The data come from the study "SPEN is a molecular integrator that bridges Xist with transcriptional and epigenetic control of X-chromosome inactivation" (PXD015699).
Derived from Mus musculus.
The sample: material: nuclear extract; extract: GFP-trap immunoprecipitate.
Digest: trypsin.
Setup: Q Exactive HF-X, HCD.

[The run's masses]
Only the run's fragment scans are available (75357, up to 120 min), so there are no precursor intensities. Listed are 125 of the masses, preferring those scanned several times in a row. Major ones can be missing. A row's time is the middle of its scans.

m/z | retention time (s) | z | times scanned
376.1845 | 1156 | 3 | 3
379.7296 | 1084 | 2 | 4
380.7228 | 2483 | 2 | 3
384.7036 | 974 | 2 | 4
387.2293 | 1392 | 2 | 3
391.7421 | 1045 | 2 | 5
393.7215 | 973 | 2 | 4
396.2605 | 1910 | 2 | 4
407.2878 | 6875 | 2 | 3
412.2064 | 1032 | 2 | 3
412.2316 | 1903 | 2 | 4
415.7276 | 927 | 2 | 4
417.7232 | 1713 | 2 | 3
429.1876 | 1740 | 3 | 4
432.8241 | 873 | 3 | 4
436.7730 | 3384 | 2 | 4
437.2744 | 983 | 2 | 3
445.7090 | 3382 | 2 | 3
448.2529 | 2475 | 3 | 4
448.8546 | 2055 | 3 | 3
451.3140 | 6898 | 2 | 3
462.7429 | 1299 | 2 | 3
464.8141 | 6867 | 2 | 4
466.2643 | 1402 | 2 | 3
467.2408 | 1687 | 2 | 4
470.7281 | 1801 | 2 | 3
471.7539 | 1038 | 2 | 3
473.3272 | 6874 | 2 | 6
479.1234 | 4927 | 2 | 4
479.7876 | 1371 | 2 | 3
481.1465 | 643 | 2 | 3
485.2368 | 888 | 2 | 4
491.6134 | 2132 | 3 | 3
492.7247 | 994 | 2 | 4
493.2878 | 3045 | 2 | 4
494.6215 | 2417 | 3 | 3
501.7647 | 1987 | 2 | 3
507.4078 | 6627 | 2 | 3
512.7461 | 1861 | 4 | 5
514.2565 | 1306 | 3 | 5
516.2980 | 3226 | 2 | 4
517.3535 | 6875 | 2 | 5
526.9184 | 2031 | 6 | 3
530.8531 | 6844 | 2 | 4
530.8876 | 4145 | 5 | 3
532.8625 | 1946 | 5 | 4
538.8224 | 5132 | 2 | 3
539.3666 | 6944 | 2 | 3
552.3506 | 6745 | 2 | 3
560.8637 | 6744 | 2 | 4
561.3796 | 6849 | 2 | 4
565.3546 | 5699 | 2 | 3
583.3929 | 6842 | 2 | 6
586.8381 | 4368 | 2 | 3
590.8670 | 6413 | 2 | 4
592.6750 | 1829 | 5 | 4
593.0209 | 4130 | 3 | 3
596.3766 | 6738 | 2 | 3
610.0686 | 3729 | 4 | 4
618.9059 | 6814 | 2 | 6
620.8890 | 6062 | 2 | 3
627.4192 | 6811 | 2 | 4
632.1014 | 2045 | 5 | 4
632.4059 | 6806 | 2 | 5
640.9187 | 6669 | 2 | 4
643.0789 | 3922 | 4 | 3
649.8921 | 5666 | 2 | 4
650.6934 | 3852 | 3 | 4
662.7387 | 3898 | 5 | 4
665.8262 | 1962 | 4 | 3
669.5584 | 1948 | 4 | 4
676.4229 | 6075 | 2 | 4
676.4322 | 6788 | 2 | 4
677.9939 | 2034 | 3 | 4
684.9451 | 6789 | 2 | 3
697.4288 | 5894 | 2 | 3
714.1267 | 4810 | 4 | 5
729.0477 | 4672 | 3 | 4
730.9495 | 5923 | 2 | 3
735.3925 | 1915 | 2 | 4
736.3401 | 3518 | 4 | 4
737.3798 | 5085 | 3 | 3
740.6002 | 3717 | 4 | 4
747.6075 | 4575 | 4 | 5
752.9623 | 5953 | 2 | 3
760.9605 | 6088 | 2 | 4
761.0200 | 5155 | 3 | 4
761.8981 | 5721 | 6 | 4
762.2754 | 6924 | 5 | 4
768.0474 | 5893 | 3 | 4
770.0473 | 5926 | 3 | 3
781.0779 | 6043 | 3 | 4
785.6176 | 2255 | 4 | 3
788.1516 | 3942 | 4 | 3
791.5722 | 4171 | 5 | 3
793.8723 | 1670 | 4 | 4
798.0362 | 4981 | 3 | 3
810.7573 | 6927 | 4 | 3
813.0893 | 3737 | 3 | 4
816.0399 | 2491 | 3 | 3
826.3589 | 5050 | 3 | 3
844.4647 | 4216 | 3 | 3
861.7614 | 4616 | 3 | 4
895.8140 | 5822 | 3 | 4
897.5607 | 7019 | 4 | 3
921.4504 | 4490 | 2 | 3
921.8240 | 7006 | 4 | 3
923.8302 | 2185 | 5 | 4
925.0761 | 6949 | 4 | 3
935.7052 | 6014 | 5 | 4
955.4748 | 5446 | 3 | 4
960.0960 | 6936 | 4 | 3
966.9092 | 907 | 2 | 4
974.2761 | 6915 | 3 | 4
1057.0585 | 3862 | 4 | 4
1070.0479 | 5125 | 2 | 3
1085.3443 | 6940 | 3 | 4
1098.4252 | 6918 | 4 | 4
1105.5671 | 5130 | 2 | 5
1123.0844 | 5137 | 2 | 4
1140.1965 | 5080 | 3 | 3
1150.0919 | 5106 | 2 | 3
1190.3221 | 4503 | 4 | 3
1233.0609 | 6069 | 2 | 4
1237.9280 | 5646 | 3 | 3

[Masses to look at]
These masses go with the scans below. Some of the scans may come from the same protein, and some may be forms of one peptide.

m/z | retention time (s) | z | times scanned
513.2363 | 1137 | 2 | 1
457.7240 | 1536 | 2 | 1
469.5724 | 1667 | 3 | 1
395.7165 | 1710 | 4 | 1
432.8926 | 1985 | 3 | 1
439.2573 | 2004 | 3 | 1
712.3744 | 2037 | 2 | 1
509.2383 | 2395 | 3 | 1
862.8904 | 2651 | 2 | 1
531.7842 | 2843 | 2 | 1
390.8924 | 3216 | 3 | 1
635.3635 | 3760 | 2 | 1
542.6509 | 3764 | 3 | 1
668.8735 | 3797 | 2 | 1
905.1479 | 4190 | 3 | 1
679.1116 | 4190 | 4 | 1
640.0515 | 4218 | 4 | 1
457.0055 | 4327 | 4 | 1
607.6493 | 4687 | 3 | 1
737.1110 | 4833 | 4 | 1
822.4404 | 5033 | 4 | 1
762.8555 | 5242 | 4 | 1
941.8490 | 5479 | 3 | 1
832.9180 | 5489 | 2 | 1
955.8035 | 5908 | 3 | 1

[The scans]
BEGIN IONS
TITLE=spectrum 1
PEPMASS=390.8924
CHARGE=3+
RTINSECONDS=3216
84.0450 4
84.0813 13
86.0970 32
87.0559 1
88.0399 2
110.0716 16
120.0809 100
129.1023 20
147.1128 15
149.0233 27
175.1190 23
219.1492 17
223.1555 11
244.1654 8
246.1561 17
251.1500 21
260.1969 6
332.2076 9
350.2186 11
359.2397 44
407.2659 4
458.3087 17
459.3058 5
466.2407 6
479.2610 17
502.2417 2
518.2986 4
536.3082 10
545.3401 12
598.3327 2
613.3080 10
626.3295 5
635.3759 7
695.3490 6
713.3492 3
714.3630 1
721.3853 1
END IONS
Peak labels:
mz,ion
175.1190,y1 +R
246.1561,y2 +A
359.2397,y3 +L
458.3087,y4 +V
545.3401,y5 +S
251.1500,b2 +HL
350.2186,b3 +V
479.2610,b4 +E
626.3295,b5 +F
332.2076,b3-H2O
695.3490,b6-H2O
223.1555,a2
598.3327,a5
84.0450,Imm-E-H2O
86.0970,Imm-L/I
110.0716,Imm-H
120.0809,Imm-F
Interpretation: HLVEFSVLAR, probability 0.99

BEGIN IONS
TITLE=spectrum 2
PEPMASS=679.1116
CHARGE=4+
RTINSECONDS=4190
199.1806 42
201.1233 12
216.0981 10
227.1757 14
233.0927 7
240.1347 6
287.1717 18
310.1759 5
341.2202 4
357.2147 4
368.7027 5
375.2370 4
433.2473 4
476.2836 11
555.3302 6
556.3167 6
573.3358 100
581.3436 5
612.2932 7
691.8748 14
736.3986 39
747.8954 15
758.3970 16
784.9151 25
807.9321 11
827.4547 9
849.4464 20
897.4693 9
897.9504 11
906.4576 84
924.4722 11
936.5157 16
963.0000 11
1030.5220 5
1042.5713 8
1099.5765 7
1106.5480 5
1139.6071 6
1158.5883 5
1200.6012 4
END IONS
Peak labels:
mz,ion
375.2370,y3 +LSR
476.2836,y4 +T
573.3358,y5 +P
287.1717,y5²⁺
736.3986,y6 +Y
368.7027,y6²⁺
936.5157,y8 +SL
1099.5765,y9 +Y
357.2147,b3 +VKE
827.4547,b7
1042.5713,b9 +SK
758.3970,b14²⁺
807.9321,b15²⁺ +V
555.3302,y5-H2O
924.4722,b17-NH3²⁺
201.1233,internal LS
Interpretation: VKEVEELSKGSLESVYSLYPTLSR, probability 0.90

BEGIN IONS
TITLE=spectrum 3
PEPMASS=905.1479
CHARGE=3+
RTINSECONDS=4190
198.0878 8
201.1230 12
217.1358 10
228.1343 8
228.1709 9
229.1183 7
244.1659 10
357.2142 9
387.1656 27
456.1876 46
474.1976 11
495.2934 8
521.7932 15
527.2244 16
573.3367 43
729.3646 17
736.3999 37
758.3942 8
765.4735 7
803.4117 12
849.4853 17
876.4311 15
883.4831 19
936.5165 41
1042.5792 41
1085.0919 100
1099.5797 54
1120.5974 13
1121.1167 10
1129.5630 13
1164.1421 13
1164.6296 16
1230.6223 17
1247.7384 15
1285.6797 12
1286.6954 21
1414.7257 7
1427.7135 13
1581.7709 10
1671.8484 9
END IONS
The same neutral mass as scan 2, in a different charge state and at about the same time. Recurring here: that scan's b3, b9, b14²⁺, y5, y6 and y8.
Peak labels:
mz,ion
573.3367,y5
736.3999,y6 +Y
849.4853,y7 +L
936.5165,y8 +S
1285.6797,y11 +SVY
1414.7257,y12 +E
1671.8484,y15 +GSL
228.1709,b2 +VK
357.2142,b3 +E
1042.5792,b9
521.7932,b9²⁺
758.3942,b14²⁺
201.1230,internal LS
229.1183,internal EV
Interpretation: VKEVEELSKGSLESVYSLYPTLSR, probability 0.99

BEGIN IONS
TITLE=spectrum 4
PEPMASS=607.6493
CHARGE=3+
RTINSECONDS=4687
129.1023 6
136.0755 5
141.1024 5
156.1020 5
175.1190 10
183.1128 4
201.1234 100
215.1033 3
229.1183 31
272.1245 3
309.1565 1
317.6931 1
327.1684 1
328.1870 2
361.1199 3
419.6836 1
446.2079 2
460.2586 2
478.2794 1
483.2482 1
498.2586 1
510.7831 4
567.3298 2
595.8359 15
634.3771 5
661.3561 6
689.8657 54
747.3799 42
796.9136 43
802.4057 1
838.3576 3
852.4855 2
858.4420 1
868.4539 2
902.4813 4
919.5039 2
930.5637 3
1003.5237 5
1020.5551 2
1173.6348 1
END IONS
Peak labels:
mz,ion
175.1190,y1 +R
634.3771,y5
317.6931,y5²⁺
919.5039,y8 +GVE
460.2586,y8²⁺
1020.5551,y9 +T
510.7831,y9²⁺
567.3298,y10²⁺ +I
595.8359,y11²⁺ +G
661.3561,y12²⁺ +M
689.8657,y13²⁺ +G
747.3799,y14²⁺ +D
796.9136,y15²⁺ +V
229.1183,b2 +DI
328.1870,b3 +V
902.4813,y8-NH3
1003.5237,y9-NH3
1173.6348,y11-NH3
201.1234,a2
215.1033,internal VD
272.1245,internal VDG
361.1199,internal DGMG
Interpretation: DIVDGMGITGVEGVFRR, probability 0.99

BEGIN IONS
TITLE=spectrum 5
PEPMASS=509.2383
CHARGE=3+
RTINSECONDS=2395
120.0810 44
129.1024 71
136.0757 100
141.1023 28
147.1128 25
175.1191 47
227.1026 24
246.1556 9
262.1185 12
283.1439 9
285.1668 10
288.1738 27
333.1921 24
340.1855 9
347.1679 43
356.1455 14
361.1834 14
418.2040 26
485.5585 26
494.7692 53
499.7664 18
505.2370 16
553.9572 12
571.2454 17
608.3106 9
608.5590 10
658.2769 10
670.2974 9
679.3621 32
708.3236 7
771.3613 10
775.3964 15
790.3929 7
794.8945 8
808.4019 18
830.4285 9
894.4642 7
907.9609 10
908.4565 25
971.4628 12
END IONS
Peak labels:
mz,ion
147.1128,y1 +K
333.1921,y2 +W
679.3621,y5 +SMK
340.1855,y5²⁺
808.4019,y6 +E
971.4628,y7 +Y
485.5585,y12³⁺
129.1024,y1-H2O
790.3929,y6-H2O
670.2974,y11-H2O²⁺
141.1023,a2
356.1455,internal PEE
136.0757,Imm-Y
Interpretation: APEEGAYESMKWK, probability 0.90

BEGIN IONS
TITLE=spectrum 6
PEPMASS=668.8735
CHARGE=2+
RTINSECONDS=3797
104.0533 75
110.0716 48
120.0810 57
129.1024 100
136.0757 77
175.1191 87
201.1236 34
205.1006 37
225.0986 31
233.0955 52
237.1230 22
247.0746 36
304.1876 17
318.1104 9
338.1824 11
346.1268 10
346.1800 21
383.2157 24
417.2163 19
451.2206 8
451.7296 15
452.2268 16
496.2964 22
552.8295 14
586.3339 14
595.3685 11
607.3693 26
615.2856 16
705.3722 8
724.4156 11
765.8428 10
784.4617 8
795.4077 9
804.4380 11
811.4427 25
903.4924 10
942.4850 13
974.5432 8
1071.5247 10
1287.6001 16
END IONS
Peak labels:
mz,ion
175.1191,y1 +R
607.3693,y4 +YLR
552.8295,y9²⁺
233.0955,b2 +TM
346.1800,b3 +L
417.2163,b4 +A
705.3722,y5-NH3
804.4380,y6-NH3
974.5432,y8-NH3
205.1006,a2
104.0533,Imm-M
136.0757,Imm-Y
Interpretation: TMLAVVDYLRR, probability 0.99
Probably mixed in: MDANSTVSEEMSEVIHAR, 3+, precursor 669.30. Ions: b2 247.0746, b3 318.1104, y3 383.2157, y4 496.2964, y5 595.3685, y6 724.4156, y7 811.4427, y8 942.4850, y9 1071.5247, y11 1287.6001

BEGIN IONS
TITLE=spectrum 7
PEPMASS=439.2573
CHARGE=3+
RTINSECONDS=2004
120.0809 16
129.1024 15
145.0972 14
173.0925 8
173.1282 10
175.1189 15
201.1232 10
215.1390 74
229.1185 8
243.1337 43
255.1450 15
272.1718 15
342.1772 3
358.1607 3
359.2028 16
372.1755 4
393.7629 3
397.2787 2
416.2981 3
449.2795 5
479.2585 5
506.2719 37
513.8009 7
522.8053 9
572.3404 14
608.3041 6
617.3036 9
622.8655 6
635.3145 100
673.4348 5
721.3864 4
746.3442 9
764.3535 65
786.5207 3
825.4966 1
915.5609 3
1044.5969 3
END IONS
Peak labels:
mz,ion
175.1189,y1 +R
416.2981,y3 +KL
673.4348,y5 +KE
786.5207,y6 +L
393.7629,y6²⁺
915.5609,y7 +E
1044.5969,y8 +E
522.8053,y8²⁺
572.3404,y9²⁺ +V
622.8655,y10²⁺ +T
173.0925,b2 +AT
449.2795,y7-H2O²⁺
513.8009,y8-H2O²⁺
506.2719,b9-NH3²⁺
145.0972,a2
358.1607,internal VEE
Interpretation: ATVEELKEKLR, probability 0.99
Probably mixed in: IEEFSPR, 2+, precursor 439.22. Ions: b2 243.1337, y2 272.1718, y3 359.2028, b3 372.1755, y5 635.3145, y6 764.3535

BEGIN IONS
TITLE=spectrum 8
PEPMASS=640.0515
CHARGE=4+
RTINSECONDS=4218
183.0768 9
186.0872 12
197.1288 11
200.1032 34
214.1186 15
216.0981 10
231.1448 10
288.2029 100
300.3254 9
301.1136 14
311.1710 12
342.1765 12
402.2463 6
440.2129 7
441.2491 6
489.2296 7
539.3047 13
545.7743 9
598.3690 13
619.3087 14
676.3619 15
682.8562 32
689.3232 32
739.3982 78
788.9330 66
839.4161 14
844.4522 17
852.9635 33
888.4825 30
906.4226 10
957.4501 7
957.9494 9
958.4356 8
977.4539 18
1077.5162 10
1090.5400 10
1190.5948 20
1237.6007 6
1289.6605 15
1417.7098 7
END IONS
Peak labels:
mz,ion
402.2463,y3 +QVR
539.3047,y4 +H
676.3619,y5 +H
906.4226,y7 +DD
977.4539,y8 +A
489.2296,y8²⁺
1090.5400,y9 +L
545.7743,y9²⁺
1237.6007,y10 +F
619.3087,y10²⁺
957.4501,y16²⁺
186.0872,b2 +GQ
301.1136,b3 +D
958.4356,b9
957.9494,y16²⁺ isotope
Interpretation: GQDFPVNEAFSQFLADDHHQVR, probability 0.99

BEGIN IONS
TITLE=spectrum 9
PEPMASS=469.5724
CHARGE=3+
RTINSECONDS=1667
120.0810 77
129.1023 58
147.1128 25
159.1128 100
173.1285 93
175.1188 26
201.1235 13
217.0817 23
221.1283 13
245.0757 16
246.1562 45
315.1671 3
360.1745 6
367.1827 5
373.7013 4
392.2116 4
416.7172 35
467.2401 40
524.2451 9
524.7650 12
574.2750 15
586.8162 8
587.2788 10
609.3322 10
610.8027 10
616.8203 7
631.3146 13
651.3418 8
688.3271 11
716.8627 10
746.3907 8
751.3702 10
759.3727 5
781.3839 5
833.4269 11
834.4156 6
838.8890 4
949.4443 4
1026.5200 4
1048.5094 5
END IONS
Peak labels:
mz,ion
175.1188,y1 +R
609.3322,y5
746.3907,y6 +H
373.7013,y6²⁺
833.4269,y7 +S
1048.5094,y9 +SQ
524.7650,y9²⁺
610.8027,y11²⁺ +TA
574.2750,b6
651.3418,y12-H2O²⁺
159.1128,a2
120.0810,Imm-F
Interpretation: SVTASQSHTVSFR, probability 0.99

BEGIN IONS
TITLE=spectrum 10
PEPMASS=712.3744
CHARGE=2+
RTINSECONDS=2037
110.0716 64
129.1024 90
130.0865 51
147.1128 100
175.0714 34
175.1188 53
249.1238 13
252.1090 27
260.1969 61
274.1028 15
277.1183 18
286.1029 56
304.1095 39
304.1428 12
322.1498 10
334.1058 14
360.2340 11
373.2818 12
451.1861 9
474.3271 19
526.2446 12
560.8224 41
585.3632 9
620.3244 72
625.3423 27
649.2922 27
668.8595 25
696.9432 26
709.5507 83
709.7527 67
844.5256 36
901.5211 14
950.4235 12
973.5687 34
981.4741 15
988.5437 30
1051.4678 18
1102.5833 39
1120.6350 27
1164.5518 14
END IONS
Peak labels:
mz,ion
147.1128,y1 +K
260.1969,y2 +L
373.2818,y3 +L
474.3271,y4 +T
844.5256,y7 +NKQ
973.5687,y8 +E
1120.6350,y9 +F
560.8224,y9²⁺
625.3423,y10²⁺ +E
668.8595,y11²⁺ +S
175.0714,b2 +SS
451.1861,b4 +EF
950.4235,b8
1051.4678,b9 +T
1164.5518,b10 +L
129.1024,y1-H2O
130.0865,y1-NH3
585.3632,y5-NH3
286.1029,b3-H2O
249.1238,internal EF-CO
277.1183,internal EF
Interpretation: SSEFENKQTLLK, probability 0.99

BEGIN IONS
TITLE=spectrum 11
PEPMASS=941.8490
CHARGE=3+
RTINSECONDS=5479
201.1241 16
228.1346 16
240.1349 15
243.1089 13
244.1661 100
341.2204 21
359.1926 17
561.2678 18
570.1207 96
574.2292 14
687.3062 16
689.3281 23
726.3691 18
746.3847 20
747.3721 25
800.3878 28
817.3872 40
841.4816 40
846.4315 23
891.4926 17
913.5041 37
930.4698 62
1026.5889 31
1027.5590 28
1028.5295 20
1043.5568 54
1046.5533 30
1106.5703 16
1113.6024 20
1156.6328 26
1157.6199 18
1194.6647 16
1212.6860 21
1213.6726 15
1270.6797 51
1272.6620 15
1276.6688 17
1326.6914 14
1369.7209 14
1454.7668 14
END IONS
Peak labels:
mz,ion
244.1661,y2 +PK
359.1926,y3 +D
561.2678,y5 +AM
689.3281,y6 +Q
817.3872,y7 +Q
930.4698,y8 +I
1043.5568,y9 +L
1156.6328,y10 +L
1270.6797,y11 +N
913.5041,b9
1026.5889,b10 +L
1113.6024,b11 +S
1212.6860,b12 +V
1454.7668,b15 +GGQ
1194.6647,b12-H2O
201.1241,internal TV
228.1346,internal QV
243.1089,internal GGQ
341.2204,internal NLL
Interpretation: LKGVEEGTVLSVGGQVNLLIQQAMDPK, probability 0.99

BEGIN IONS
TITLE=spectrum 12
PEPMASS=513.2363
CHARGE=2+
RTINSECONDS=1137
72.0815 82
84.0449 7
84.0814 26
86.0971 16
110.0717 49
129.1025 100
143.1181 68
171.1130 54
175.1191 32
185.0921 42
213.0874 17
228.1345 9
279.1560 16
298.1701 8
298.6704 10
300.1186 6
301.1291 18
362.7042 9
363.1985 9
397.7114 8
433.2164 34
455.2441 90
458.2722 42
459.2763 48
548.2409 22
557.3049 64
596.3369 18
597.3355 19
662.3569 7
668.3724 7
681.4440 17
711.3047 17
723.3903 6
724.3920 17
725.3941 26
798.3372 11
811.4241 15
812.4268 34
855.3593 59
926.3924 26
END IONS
Peak labels:
mz,ion
175.1191,y1 +R
433.2164,y4 +GNS
548.2409,y5 +D
711.3047,y6 +Y
798.3372,y7 +S
855.3593,y8 +G
926.3924,y9 +A
171.1130,b2 +VA
228.1345,b3 +G
143.1181,a2
72.0815,Imm-V
Interpretation: VAGSYDGNSR, probability 0.99

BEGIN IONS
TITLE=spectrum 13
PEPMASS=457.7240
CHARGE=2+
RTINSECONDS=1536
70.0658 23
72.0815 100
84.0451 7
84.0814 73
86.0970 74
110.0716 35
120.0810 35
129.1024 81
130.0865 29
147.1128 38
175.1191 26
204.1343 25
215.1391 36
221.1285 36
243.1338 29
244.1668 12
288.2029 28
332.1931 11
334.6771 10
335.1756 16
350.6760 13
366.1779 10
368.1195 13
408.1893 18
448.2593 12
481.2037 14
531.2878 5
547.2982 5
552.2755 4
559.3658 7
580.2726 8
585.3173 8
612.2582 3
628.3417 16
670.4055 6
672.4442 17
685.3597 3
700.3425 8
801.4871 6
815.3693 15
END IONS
Peak labels:
mz,ion
147.1128,y1 +K
204.1343,y2 +G
335.1756,y3 +M
448.2593,y4 +L
585.3173,y5 +H
700.3425,y6 +D
350.6760,y6²⁺
815.3693,y7 +D
408.1893,y7²⁺
580.2726,b5
129.1024,y1-H2O
130.0865,y1-NH3
552.2755,a5
366.1779,internal DHL
368.1195,internal DDH
481.2037,internal DDHL
72.0815,Imm-V
84.0814,Imm-K-NH3
86.0970,Imm-L/I
110.0716,Imm-H
Interpretation: VDDHLMGK, probability 0.99

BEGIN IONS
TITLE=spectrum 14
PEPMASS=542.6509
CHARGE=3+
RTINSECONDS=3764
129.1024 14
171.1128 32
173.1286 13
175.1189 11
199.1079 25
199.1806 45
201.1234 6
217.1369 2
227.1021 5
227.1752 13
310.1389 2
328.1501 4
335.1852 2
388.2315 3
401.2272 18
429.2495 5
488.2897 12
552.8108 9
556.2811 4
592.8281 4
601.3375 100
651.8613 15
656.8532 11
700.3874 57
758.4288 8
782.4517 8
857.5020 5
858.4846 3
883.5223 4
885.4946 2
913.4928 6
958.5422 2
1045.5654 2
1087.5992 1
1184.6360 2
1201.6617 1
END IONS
Peak labels:
mz,ion
175.1189,y1 +R
388.2315,y6²⁺
488.2897,y8²⁺ +TV
552.8108,y9²⁺ +E
1201.6617,y10 +P
601.3375,y10²⁺
651.8613,y11²⁺ +T
700.3874,y12²⁺ +P
227.1752,b2 +IL
758.4288,y6-NH3
857.5020,y7-NH3
429.2495,y7-NH3²⁺
958.5422,y8-NH3
1184.6360,y10-NH3
592.8281,y10-NH3²⁺
199.1806,a2
171.1128,internal PT-CO
173.1286,internal TV-CO
199.1079,internal PT
201.1234,internal TV
227.1021,internal PE
310.1389,internal TPE-H2O
328.1501,internal TPE
401.2272,internal PFR
Interpretation: ILPTPETVPFRLSR, probability 0.99

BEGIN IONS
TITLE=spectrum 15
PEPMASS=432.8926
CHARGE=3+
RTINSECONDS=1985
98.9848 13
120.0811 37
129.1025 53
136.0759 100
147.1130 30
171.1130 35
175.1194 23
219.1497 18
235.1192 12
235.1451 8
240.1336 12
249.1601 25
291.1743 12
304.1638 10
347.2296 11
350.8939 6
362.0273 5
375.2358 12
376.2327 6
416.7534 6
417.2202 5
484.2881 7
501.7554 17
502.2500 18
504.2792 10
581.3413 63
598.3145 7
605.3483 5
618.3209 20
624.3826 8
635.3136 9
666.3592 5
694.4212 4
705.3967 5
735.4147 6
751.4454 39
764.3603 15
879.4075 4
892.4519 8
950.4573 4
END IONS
Peak labels:
mz,ion
175.1194,y1 +R
375.2358,y3 +SL
504.2792,y4 +E
635.3136,y5 +M
764.3603,y6 +E
892.4519,y7 +K
501.7554,y8-H2O²⁺
502.2500,y8-NH3²⁺
249.1601,a2
136.0759,Imm-Y
Interpretation: YIQKEMESLR, probability 0.99
Probably mixed in: IGLPHSIK, 2+, precursor 432.77. Ions: y1 147.1130, b2 171.1130, y3 347.2296, y4 484.2881, y5 581.3413, y6 694.4212, y7 751.4454

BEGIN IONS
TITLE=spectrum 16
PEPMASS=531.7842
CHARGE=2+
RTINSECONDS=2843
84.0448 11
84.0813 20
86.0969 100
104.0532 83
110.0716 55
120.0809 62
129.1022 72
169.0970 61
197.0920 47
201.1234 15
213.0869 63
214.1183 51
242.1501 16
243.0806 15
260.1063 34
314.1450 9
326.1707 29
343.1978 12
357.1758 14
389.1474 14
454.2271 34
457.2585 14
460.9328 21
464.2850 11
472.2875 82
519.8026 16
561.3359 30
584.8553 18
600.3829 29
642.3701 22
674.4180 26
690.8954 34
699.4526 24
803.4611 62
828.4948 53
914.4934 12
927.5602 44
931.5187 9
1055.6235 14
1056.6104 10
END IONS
Peak labels:
mz,ion
561.3359,y5
674.4180,y6 +I
803.4611,y7 +E
931.5187,y8 +Q
260.1063,b2 +MQ
389.1474,b3 +E
914.4934,y8-NH3
457.2585,y8-H2O²⁺
243.0806,b2-NH3
84.0448,Imm-E-H2O
86.0969,Imm-L/I
104.0532,Imm-M
Interpretation: MQEISSLVR, probability 0.99
Probably mixed in: VNPDLQVEVKPSIR, 3+, precursor 531.97. Ions: b2 214.1183, y4 472.2875, y5 600.3829, y6 699.4526, y7 828.4948, y8 927.5602, y9 1055.6235

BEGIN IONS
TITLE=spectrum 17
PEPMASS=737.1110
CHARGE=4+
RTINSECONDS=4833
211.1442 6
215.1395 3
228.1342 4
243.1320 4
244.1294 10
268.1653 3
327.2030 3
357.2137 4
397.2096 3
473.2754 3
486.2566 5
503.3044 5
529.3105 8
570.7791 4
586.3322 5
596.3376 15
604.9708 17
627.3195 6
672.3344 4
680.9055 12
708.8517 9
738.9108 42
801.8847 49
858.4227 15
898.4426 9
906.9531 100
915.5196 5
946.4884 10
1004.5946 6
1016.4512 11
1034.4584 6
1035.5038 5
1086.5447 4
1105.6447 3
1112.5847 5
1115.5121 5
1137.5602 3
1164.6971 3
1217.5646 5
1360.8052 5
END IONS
Peak labels:
mz,ion
596.3376,y5
570.7791,y10²⁺
627.3195,y11²⁺ +L
708.8517,y12²⁺ +Y
801.8847,y14²⁺ +GE
858.4227,y15²⁺ +I
906.9531,y16²⁺ +P
604.9708,y16³⁺
1137.5602,y21²⁺
244.1294,b3 +SGV
357.2137,b4 +L
486.2566,b5 +E
672.3344,b6 +W
1034.4584,b10
898.4426,y16-NH3²⁺
1016.4512,b10-H2O
1115.5121,b11-H2O
211.1442,internal PI
215.1395,internal LE-CO
243.1320,internal LE
268.1653,internal PIG
327.2030,internal LVN
397.2096,internal PIGE
Interpretation: SGVLEWCTGTVPIGEYLVNSEDGAHRR, probability 0.99

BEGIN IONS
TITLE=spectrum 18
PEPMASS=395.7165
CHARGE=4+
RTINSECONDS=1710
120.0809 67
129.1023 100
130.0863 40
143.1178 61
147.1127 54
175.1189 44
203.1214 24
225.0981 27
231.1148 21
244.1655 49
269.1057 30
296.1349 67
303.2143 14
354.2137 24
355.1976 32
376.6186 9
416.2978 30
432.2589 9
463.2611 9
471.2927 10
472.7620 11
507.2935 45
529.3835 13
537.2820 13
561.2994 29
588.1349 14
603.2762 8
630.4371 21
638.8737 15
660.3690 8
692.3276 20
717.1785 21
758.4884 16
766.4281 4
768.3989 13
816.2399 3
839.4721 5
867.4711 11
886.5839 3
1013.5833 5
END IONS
Against scan 10, this peptide measures about 156.10 Da heavier. Shifted by that mass, divided by the ion's charge: scan 10's y1 to 303.2143 (y2 here), y2 to 416.2978 (y3 here), y3 to 529.3835 (y4 here), y9²⁺ to 638.8737 (y10²⁺ here).
Peak labels:
mz,ion
175.1189,y1 +R
303.2143,y2 +K
416.2978,y3 +L
529.3835,y4 +L
758.4884,y6 +QT
886.5839,y7 +K
638.8737,y10²⁺ +FEN
471.2927,internal KQTL
120.0809,Imm-F
Interpretation: SSEFENKQTLLKR, probability 0.99

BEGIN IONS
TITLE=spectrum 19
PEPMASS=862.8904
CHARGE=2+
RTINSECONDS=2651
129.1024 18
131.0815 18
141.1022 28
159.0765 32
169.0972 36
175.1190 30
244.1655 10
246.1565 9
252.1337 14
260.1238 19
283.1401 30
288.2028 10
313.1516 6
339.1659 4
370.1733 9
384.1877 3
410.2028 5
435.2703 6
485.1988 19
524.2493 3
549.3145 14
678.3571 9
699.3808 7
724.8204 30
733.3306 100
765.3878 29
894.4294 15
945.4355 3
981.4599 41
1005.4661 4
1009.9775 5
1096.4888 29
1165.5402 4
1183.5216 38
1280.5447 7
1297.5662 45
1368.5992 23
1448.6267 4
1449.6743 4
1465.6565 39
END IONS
Peak labels:
mz,ion
175.1190,y1 +R
288.2028,y2 +L
435.2703,y3 +F
549.3145,y4 +N
678.3571,y5 +E
765.3878,y6 +S
894.4294,y7 +E
981.4599,y8 +S
1096.4888,y9 +D
1183.5216,y10 +S
1297.5662,y11 +N
1368.5992,y12 +A
1465.6565,y13 +P
733.3306,y13²⁺
159.0765,b2 +SA
260.1238,b3 +T
1280.5447,y11-NH3
1448.6267,y13-NH3
724.8204,y13-NH3²⁺
339.1659,b4-H2O
410.2028,b5-H2O
524.2493,b6-H2O
131.0815,a2
141.1022,internal PA-CO
169.0972,internal PA
283.1401,internal PAN
370.1733,internal PANS
384.1877,internal TPAN
485.1988,internal PANSD
Interpretation: SATPANSDSESENFLR, probability 0.99

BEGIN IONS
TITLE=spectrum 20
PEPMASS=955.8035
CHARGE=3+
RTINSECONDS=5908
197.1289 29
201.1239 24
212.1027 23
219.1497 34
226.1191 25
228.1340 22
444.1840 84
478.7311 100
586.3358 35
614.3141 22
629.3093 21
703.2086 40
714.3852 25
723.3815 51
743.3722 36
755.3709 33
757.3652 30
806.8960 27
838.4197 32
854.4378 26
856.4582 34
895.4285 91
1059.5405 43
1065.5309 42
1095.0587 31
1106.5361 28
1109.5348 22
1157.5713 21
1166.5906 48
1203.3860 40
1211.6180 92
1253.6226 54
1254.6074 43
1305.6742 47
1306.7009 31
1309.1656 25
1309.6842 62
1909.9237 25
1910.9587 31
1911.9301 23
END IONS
Peak labels:
mz,ion
1106.5361,y9
1253.6226,y10 +F
1909.9237,y16
1211.6180,y20²⁺
444.1840,b4
478.7311,b8²⁺
629.3093,b11²⁺ +AVM
757.3652,b13²⁺ +QQ
806.8960,b14²⁺ +V
1109.5348,b10-NH3
Interpretation: GRDDLRQDAVMQQVFQMCNTLLQR, probability 0.90

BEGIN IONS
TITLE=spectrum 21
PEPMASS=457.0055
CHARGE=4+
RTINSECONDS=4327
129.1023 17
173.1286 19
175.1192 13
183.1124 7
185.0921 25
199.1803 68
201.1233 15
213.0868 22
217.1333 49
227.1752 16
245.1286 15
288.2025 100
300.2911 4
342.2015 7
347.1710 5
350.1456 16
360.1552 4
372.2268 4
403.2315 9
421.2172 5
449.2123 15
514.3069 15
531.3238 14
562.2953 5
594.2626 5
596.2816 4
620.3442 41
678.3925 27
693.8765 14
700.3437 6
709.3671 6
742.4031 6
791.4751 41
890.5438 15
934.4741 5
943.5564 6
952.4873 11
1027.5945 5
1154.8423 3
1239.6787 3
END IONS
Peak labels:
mz,ion
175.1192,y1 +R
288.2025,y2 +L
403.2315,y3 +D
531.3238,y4 +K
678.3925,y5 +F
791.4751,y6 +I
890.5438,y7 +V
1027.5945,y8 +H
514.3069,y8²⁺
1239.6787,y10 +PD
620.3442,y10²⁺
693.8765,y11²⁺ +F
742.4031,y12²⁺ +P
227.1752,b2 +LL
342.2015,b3 +D
199.1803,a2
185.0921,internal DP-CO
213.0868,internal DP
217.1333,internal PF-CO
245.1286,internal PF
350.1456,internal PDH
360.1552,internal DPF
449.2123,internal PDHV
562.2953,internal PDHVI
594.2626,internal PFPDH
709.3671,internal PDHVIF
Interpretation: LLDPFPDHVIFKDLR, probability 0.99

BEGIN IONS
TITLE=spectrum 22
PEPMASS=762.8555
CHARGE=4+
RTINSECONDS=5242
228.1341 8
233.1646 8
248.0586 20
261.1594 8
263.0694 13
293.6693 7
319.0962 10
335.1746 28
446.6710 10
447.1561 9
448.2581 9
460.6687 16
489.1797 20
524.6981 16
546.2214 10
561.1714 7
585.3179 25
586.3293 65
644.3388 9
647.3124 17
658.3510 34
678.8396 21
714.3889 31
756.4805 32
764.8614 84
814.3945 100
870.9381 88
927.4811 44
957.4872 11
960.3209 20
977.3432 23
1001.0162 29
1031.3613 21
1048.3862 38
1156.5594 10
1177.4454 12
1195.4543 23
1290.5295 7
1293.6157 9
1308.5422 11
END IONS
Peak labels:
mz,ion
335.1746,y3 +MGK
448.2581,y4 +L
585.3179,y5 +H
678.8396,y12²⁺
764.8614,y14²⁺ +GD
814.3945,y15²⁺ +V
870.9381,y16²⁺ +I
927.4811,y17²⁺ +L
1001.0162,y18²⁺ +F
977.3432,b9
1048.3862,b10 +A
1195.4543,b11 +F
1308.5422,b12 +L
960.3209,b9-NH3
1031.3613,b10-NH3
1177.4454,b11-H2O
1290.5295,b12-H2O
233.1646,internal FL-CO
261.1594,internal FL
Interpretation: QM[Oxidation]E[Dehydrated]VCEVCGAFLIVGDAQSRVDDHLMGK, probability 0.20; QM[Oxidation]EVCE[Dehydrated]VCGAFLIVGDAQSRVDDHLMGK, probability 0.20; something else, probability 0.60

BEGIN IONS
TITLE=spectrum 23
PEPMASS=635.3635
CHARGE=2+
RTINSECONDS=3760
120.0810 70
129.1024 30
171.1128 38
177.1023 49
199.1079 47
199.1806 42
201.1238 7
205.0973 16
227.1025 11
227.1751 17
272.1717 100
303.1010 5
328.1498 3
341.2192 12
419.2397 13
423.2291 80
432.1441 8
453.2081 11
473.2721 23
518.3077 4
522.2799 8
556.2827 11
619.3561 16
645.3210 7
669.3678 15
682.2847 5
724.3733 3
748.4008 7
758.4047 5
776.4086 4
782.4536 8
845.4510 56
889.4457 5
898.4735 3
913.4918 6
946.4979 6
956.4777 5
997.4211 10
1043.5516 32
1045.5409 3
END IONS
Compared with scan 14, the neutral mass is about 356.22 Da lighter. Recurring here: scan 14's b2. Moved by the same mass, divided by the ion's charge: scan 14's y10 to 845.4510 (y7 here), y10²⁺ to 423.2291 (y7²⁺ here), y12²⁺ to 522.2799 (y9²⁺ here).
Peak labels:
mz,ion
419.2397,y3 +PFR
518.3077,y4 +V
619.3561,y5 +T
748.4008,y6 +E
845.4510,y7 +P
423.2291,y7²⁺
946.4979,y8 +T
1043.5516,y9 +P
522.2799,y9²⁺
227.1751,b2 +IL
199.1806,a2
171.1128,internal PT-CO
199.1079,internal PT
201.1238,internal TV
227.1025,internal PE
328.1498,internal TPE
120.0810,Imm-F
Interpretation: ILPTPETVPFR, probability 0.98

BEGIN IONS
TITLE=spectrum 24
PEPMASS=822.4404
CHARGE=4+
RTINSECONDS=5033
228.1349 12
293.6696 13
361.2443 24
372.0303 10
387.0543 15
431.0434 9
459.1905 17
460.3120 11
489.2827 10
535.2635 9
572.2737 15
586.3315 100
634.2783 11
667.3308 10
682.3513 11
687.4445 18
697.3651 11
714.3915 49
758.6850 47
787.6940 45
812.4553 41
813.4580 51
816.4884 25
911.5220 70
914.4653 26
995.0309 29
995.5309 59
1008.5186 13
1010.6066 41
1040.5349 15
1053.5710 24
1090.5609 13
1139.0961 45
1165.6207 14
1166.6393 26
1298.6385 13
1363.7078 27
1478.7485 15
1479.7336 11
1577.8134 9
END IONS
Peak labels:
mz,ion
361.2443,y3 +TIK
460.3120,y4 +V
687.4445,y6 +NL
816.4884,y7 +E
1165.6207,y10 +GEY
1363.7078,y12 +PT
682.3513,y12²⁺
1478.7485,y13 +D
1577.8134,y14 +V
1090.5609,y19²⁺
1139.0961,y20²⁺ +P
812.4553,b7
911.5220,b8 +V
1010.6066,b9 +V
459.1905,internal PTME
572.2737,internal PTMEI
Interpretation: LKNLEDVVVPTMEIKVDPTGEYENLVTIK, probability 0.90

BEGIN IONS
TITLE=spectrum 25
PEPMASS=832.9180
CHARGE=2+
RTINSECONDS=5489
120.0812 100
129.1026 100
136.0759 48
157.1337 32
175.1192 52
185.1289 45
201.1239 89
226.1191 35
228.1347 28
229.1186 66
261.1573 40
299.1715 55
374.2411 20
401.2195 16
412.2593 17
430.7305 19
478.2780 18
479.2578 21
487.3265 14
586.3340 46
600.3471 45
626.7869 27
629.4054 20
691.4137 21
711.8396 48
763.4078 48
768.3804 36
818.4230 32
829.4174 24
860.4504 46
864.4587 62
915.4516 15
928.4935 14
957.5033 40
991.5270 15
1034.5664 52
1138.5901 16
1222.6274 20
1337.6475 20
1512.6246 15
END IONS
Relative to scan 4, the neutral mass is about 156.10 Da lighter. Recurring here: scan 4's b2 and y1. Moved by the same mass: that scan's y5 to 478.2780 (y4 here), y8 to 763.4078 (y7 here), y9 to 864.4587 (y8 here).
Peak labels:
mz,ion
175.1192,y1 +R
478.2780,y4 +GVF
763.4078,y7 +GVE
864.4587,y8 +T
1034.5664,y10 +GI
1222.6274,y12 +GM
1337.6475,y13 +D
229.1186,b2 +DI
201.1239,a2
120.0812,Imm-F
Interpretation: DIVDGMGITGVEGVFR, probability 0.99

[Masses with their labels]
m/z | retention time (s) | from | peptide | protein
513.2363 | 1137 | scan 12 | VAGSYDGNSR | Atm
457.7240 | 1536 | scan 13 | VDDHLMGK | Luc7l3
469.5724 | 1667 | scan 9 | SVTASQSHTVSFR | Atm
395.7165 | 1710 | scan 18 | SSEFENKQTLLKR | Atm
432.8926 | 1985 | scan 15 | YIQKEMESLR | Atm
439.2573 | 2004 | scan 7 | ATVEELKEKLR | Luc7l3
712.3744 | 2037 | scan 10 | SSEFENKQTLLK | Atm
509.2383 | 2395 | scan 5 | APEEGAYESMKWK | Atm
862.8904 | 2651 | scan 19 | SATPANSDSESENFLR | Atm
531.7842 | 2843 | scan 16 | MQEISSLVR | Atm
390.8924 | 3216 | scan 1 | HLVEFSVLAR | Atm
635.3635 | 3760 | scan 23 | ILPTPETVPFR | Atm
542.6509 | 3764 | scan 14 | ILPTPETVPFRLSR | Atm
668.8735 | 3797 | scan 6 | TMLAVVDYLRR | Atm
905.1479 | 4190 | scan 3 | VKEVEELSKGSLESVYSLYPTLSR | Atm
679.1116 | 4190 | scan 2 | VKEVEELSKGSLESVYSLYPTLSR | Atm
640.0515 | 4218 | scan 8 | GQDFPVNEAFSQFLADDHHQVR | Atm
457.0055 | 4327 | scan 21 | LLDPFPDHVIFKDLR | Atm
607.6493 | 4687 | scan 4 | DIVDGMGITGVEGVFRR | Atm
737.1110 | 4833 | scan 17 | SGVLEWCTGTVPIGEYLVNSEDGAHRR | Atm
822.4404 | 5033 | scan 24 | LKNLEDVVVPTMEIKVDPTGEYENLVTIK | Atm
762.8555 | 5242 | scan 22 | QM[Oxidation]E[Dehydrated]VCEVCGAFLIVGDAQSRVDDHLMGK (only a guess) | Luc7l3, if the peptide is right
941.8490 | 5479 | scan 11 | LKGVEEGTVLSVGGQVNLLIQQAMDPK | Atm
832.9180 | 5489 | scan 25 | DIVDGMGITGVEGVFR | Atm
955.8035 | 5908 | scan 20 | GRDDLRQDAVMQQVFQMCNTLLQR | Atm

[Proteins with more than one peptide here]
- Scans 1, 2, 3, 4, 5, 6, 8, 9, 10, 11, 12, 14, 15, 16, 17, 18, 19, 20, 21, 23, 24 and 25: 21 peptides of Serine-protein kinase ATM (Atm, Q62388). These scans cover residues 67-76, 94-102, 297-309, 909-921, 1067-1088, 1567-1581, 1889-1904, 1914-1924, 2161-2184, 2263-2272, 2378-2387, 2417-2429, 2666-2694, 2728-2751, 2774-2800, 2909-2939 and 3027-3053 of its 3066 residues.
- Scans 7 and 13: 2 peptides of Luc7-like protein 3 (Luc7l3, Q5SUF2). These scans cover residues 208-215 and 225-235 of its 432 residues. Scan 22 may belong here too.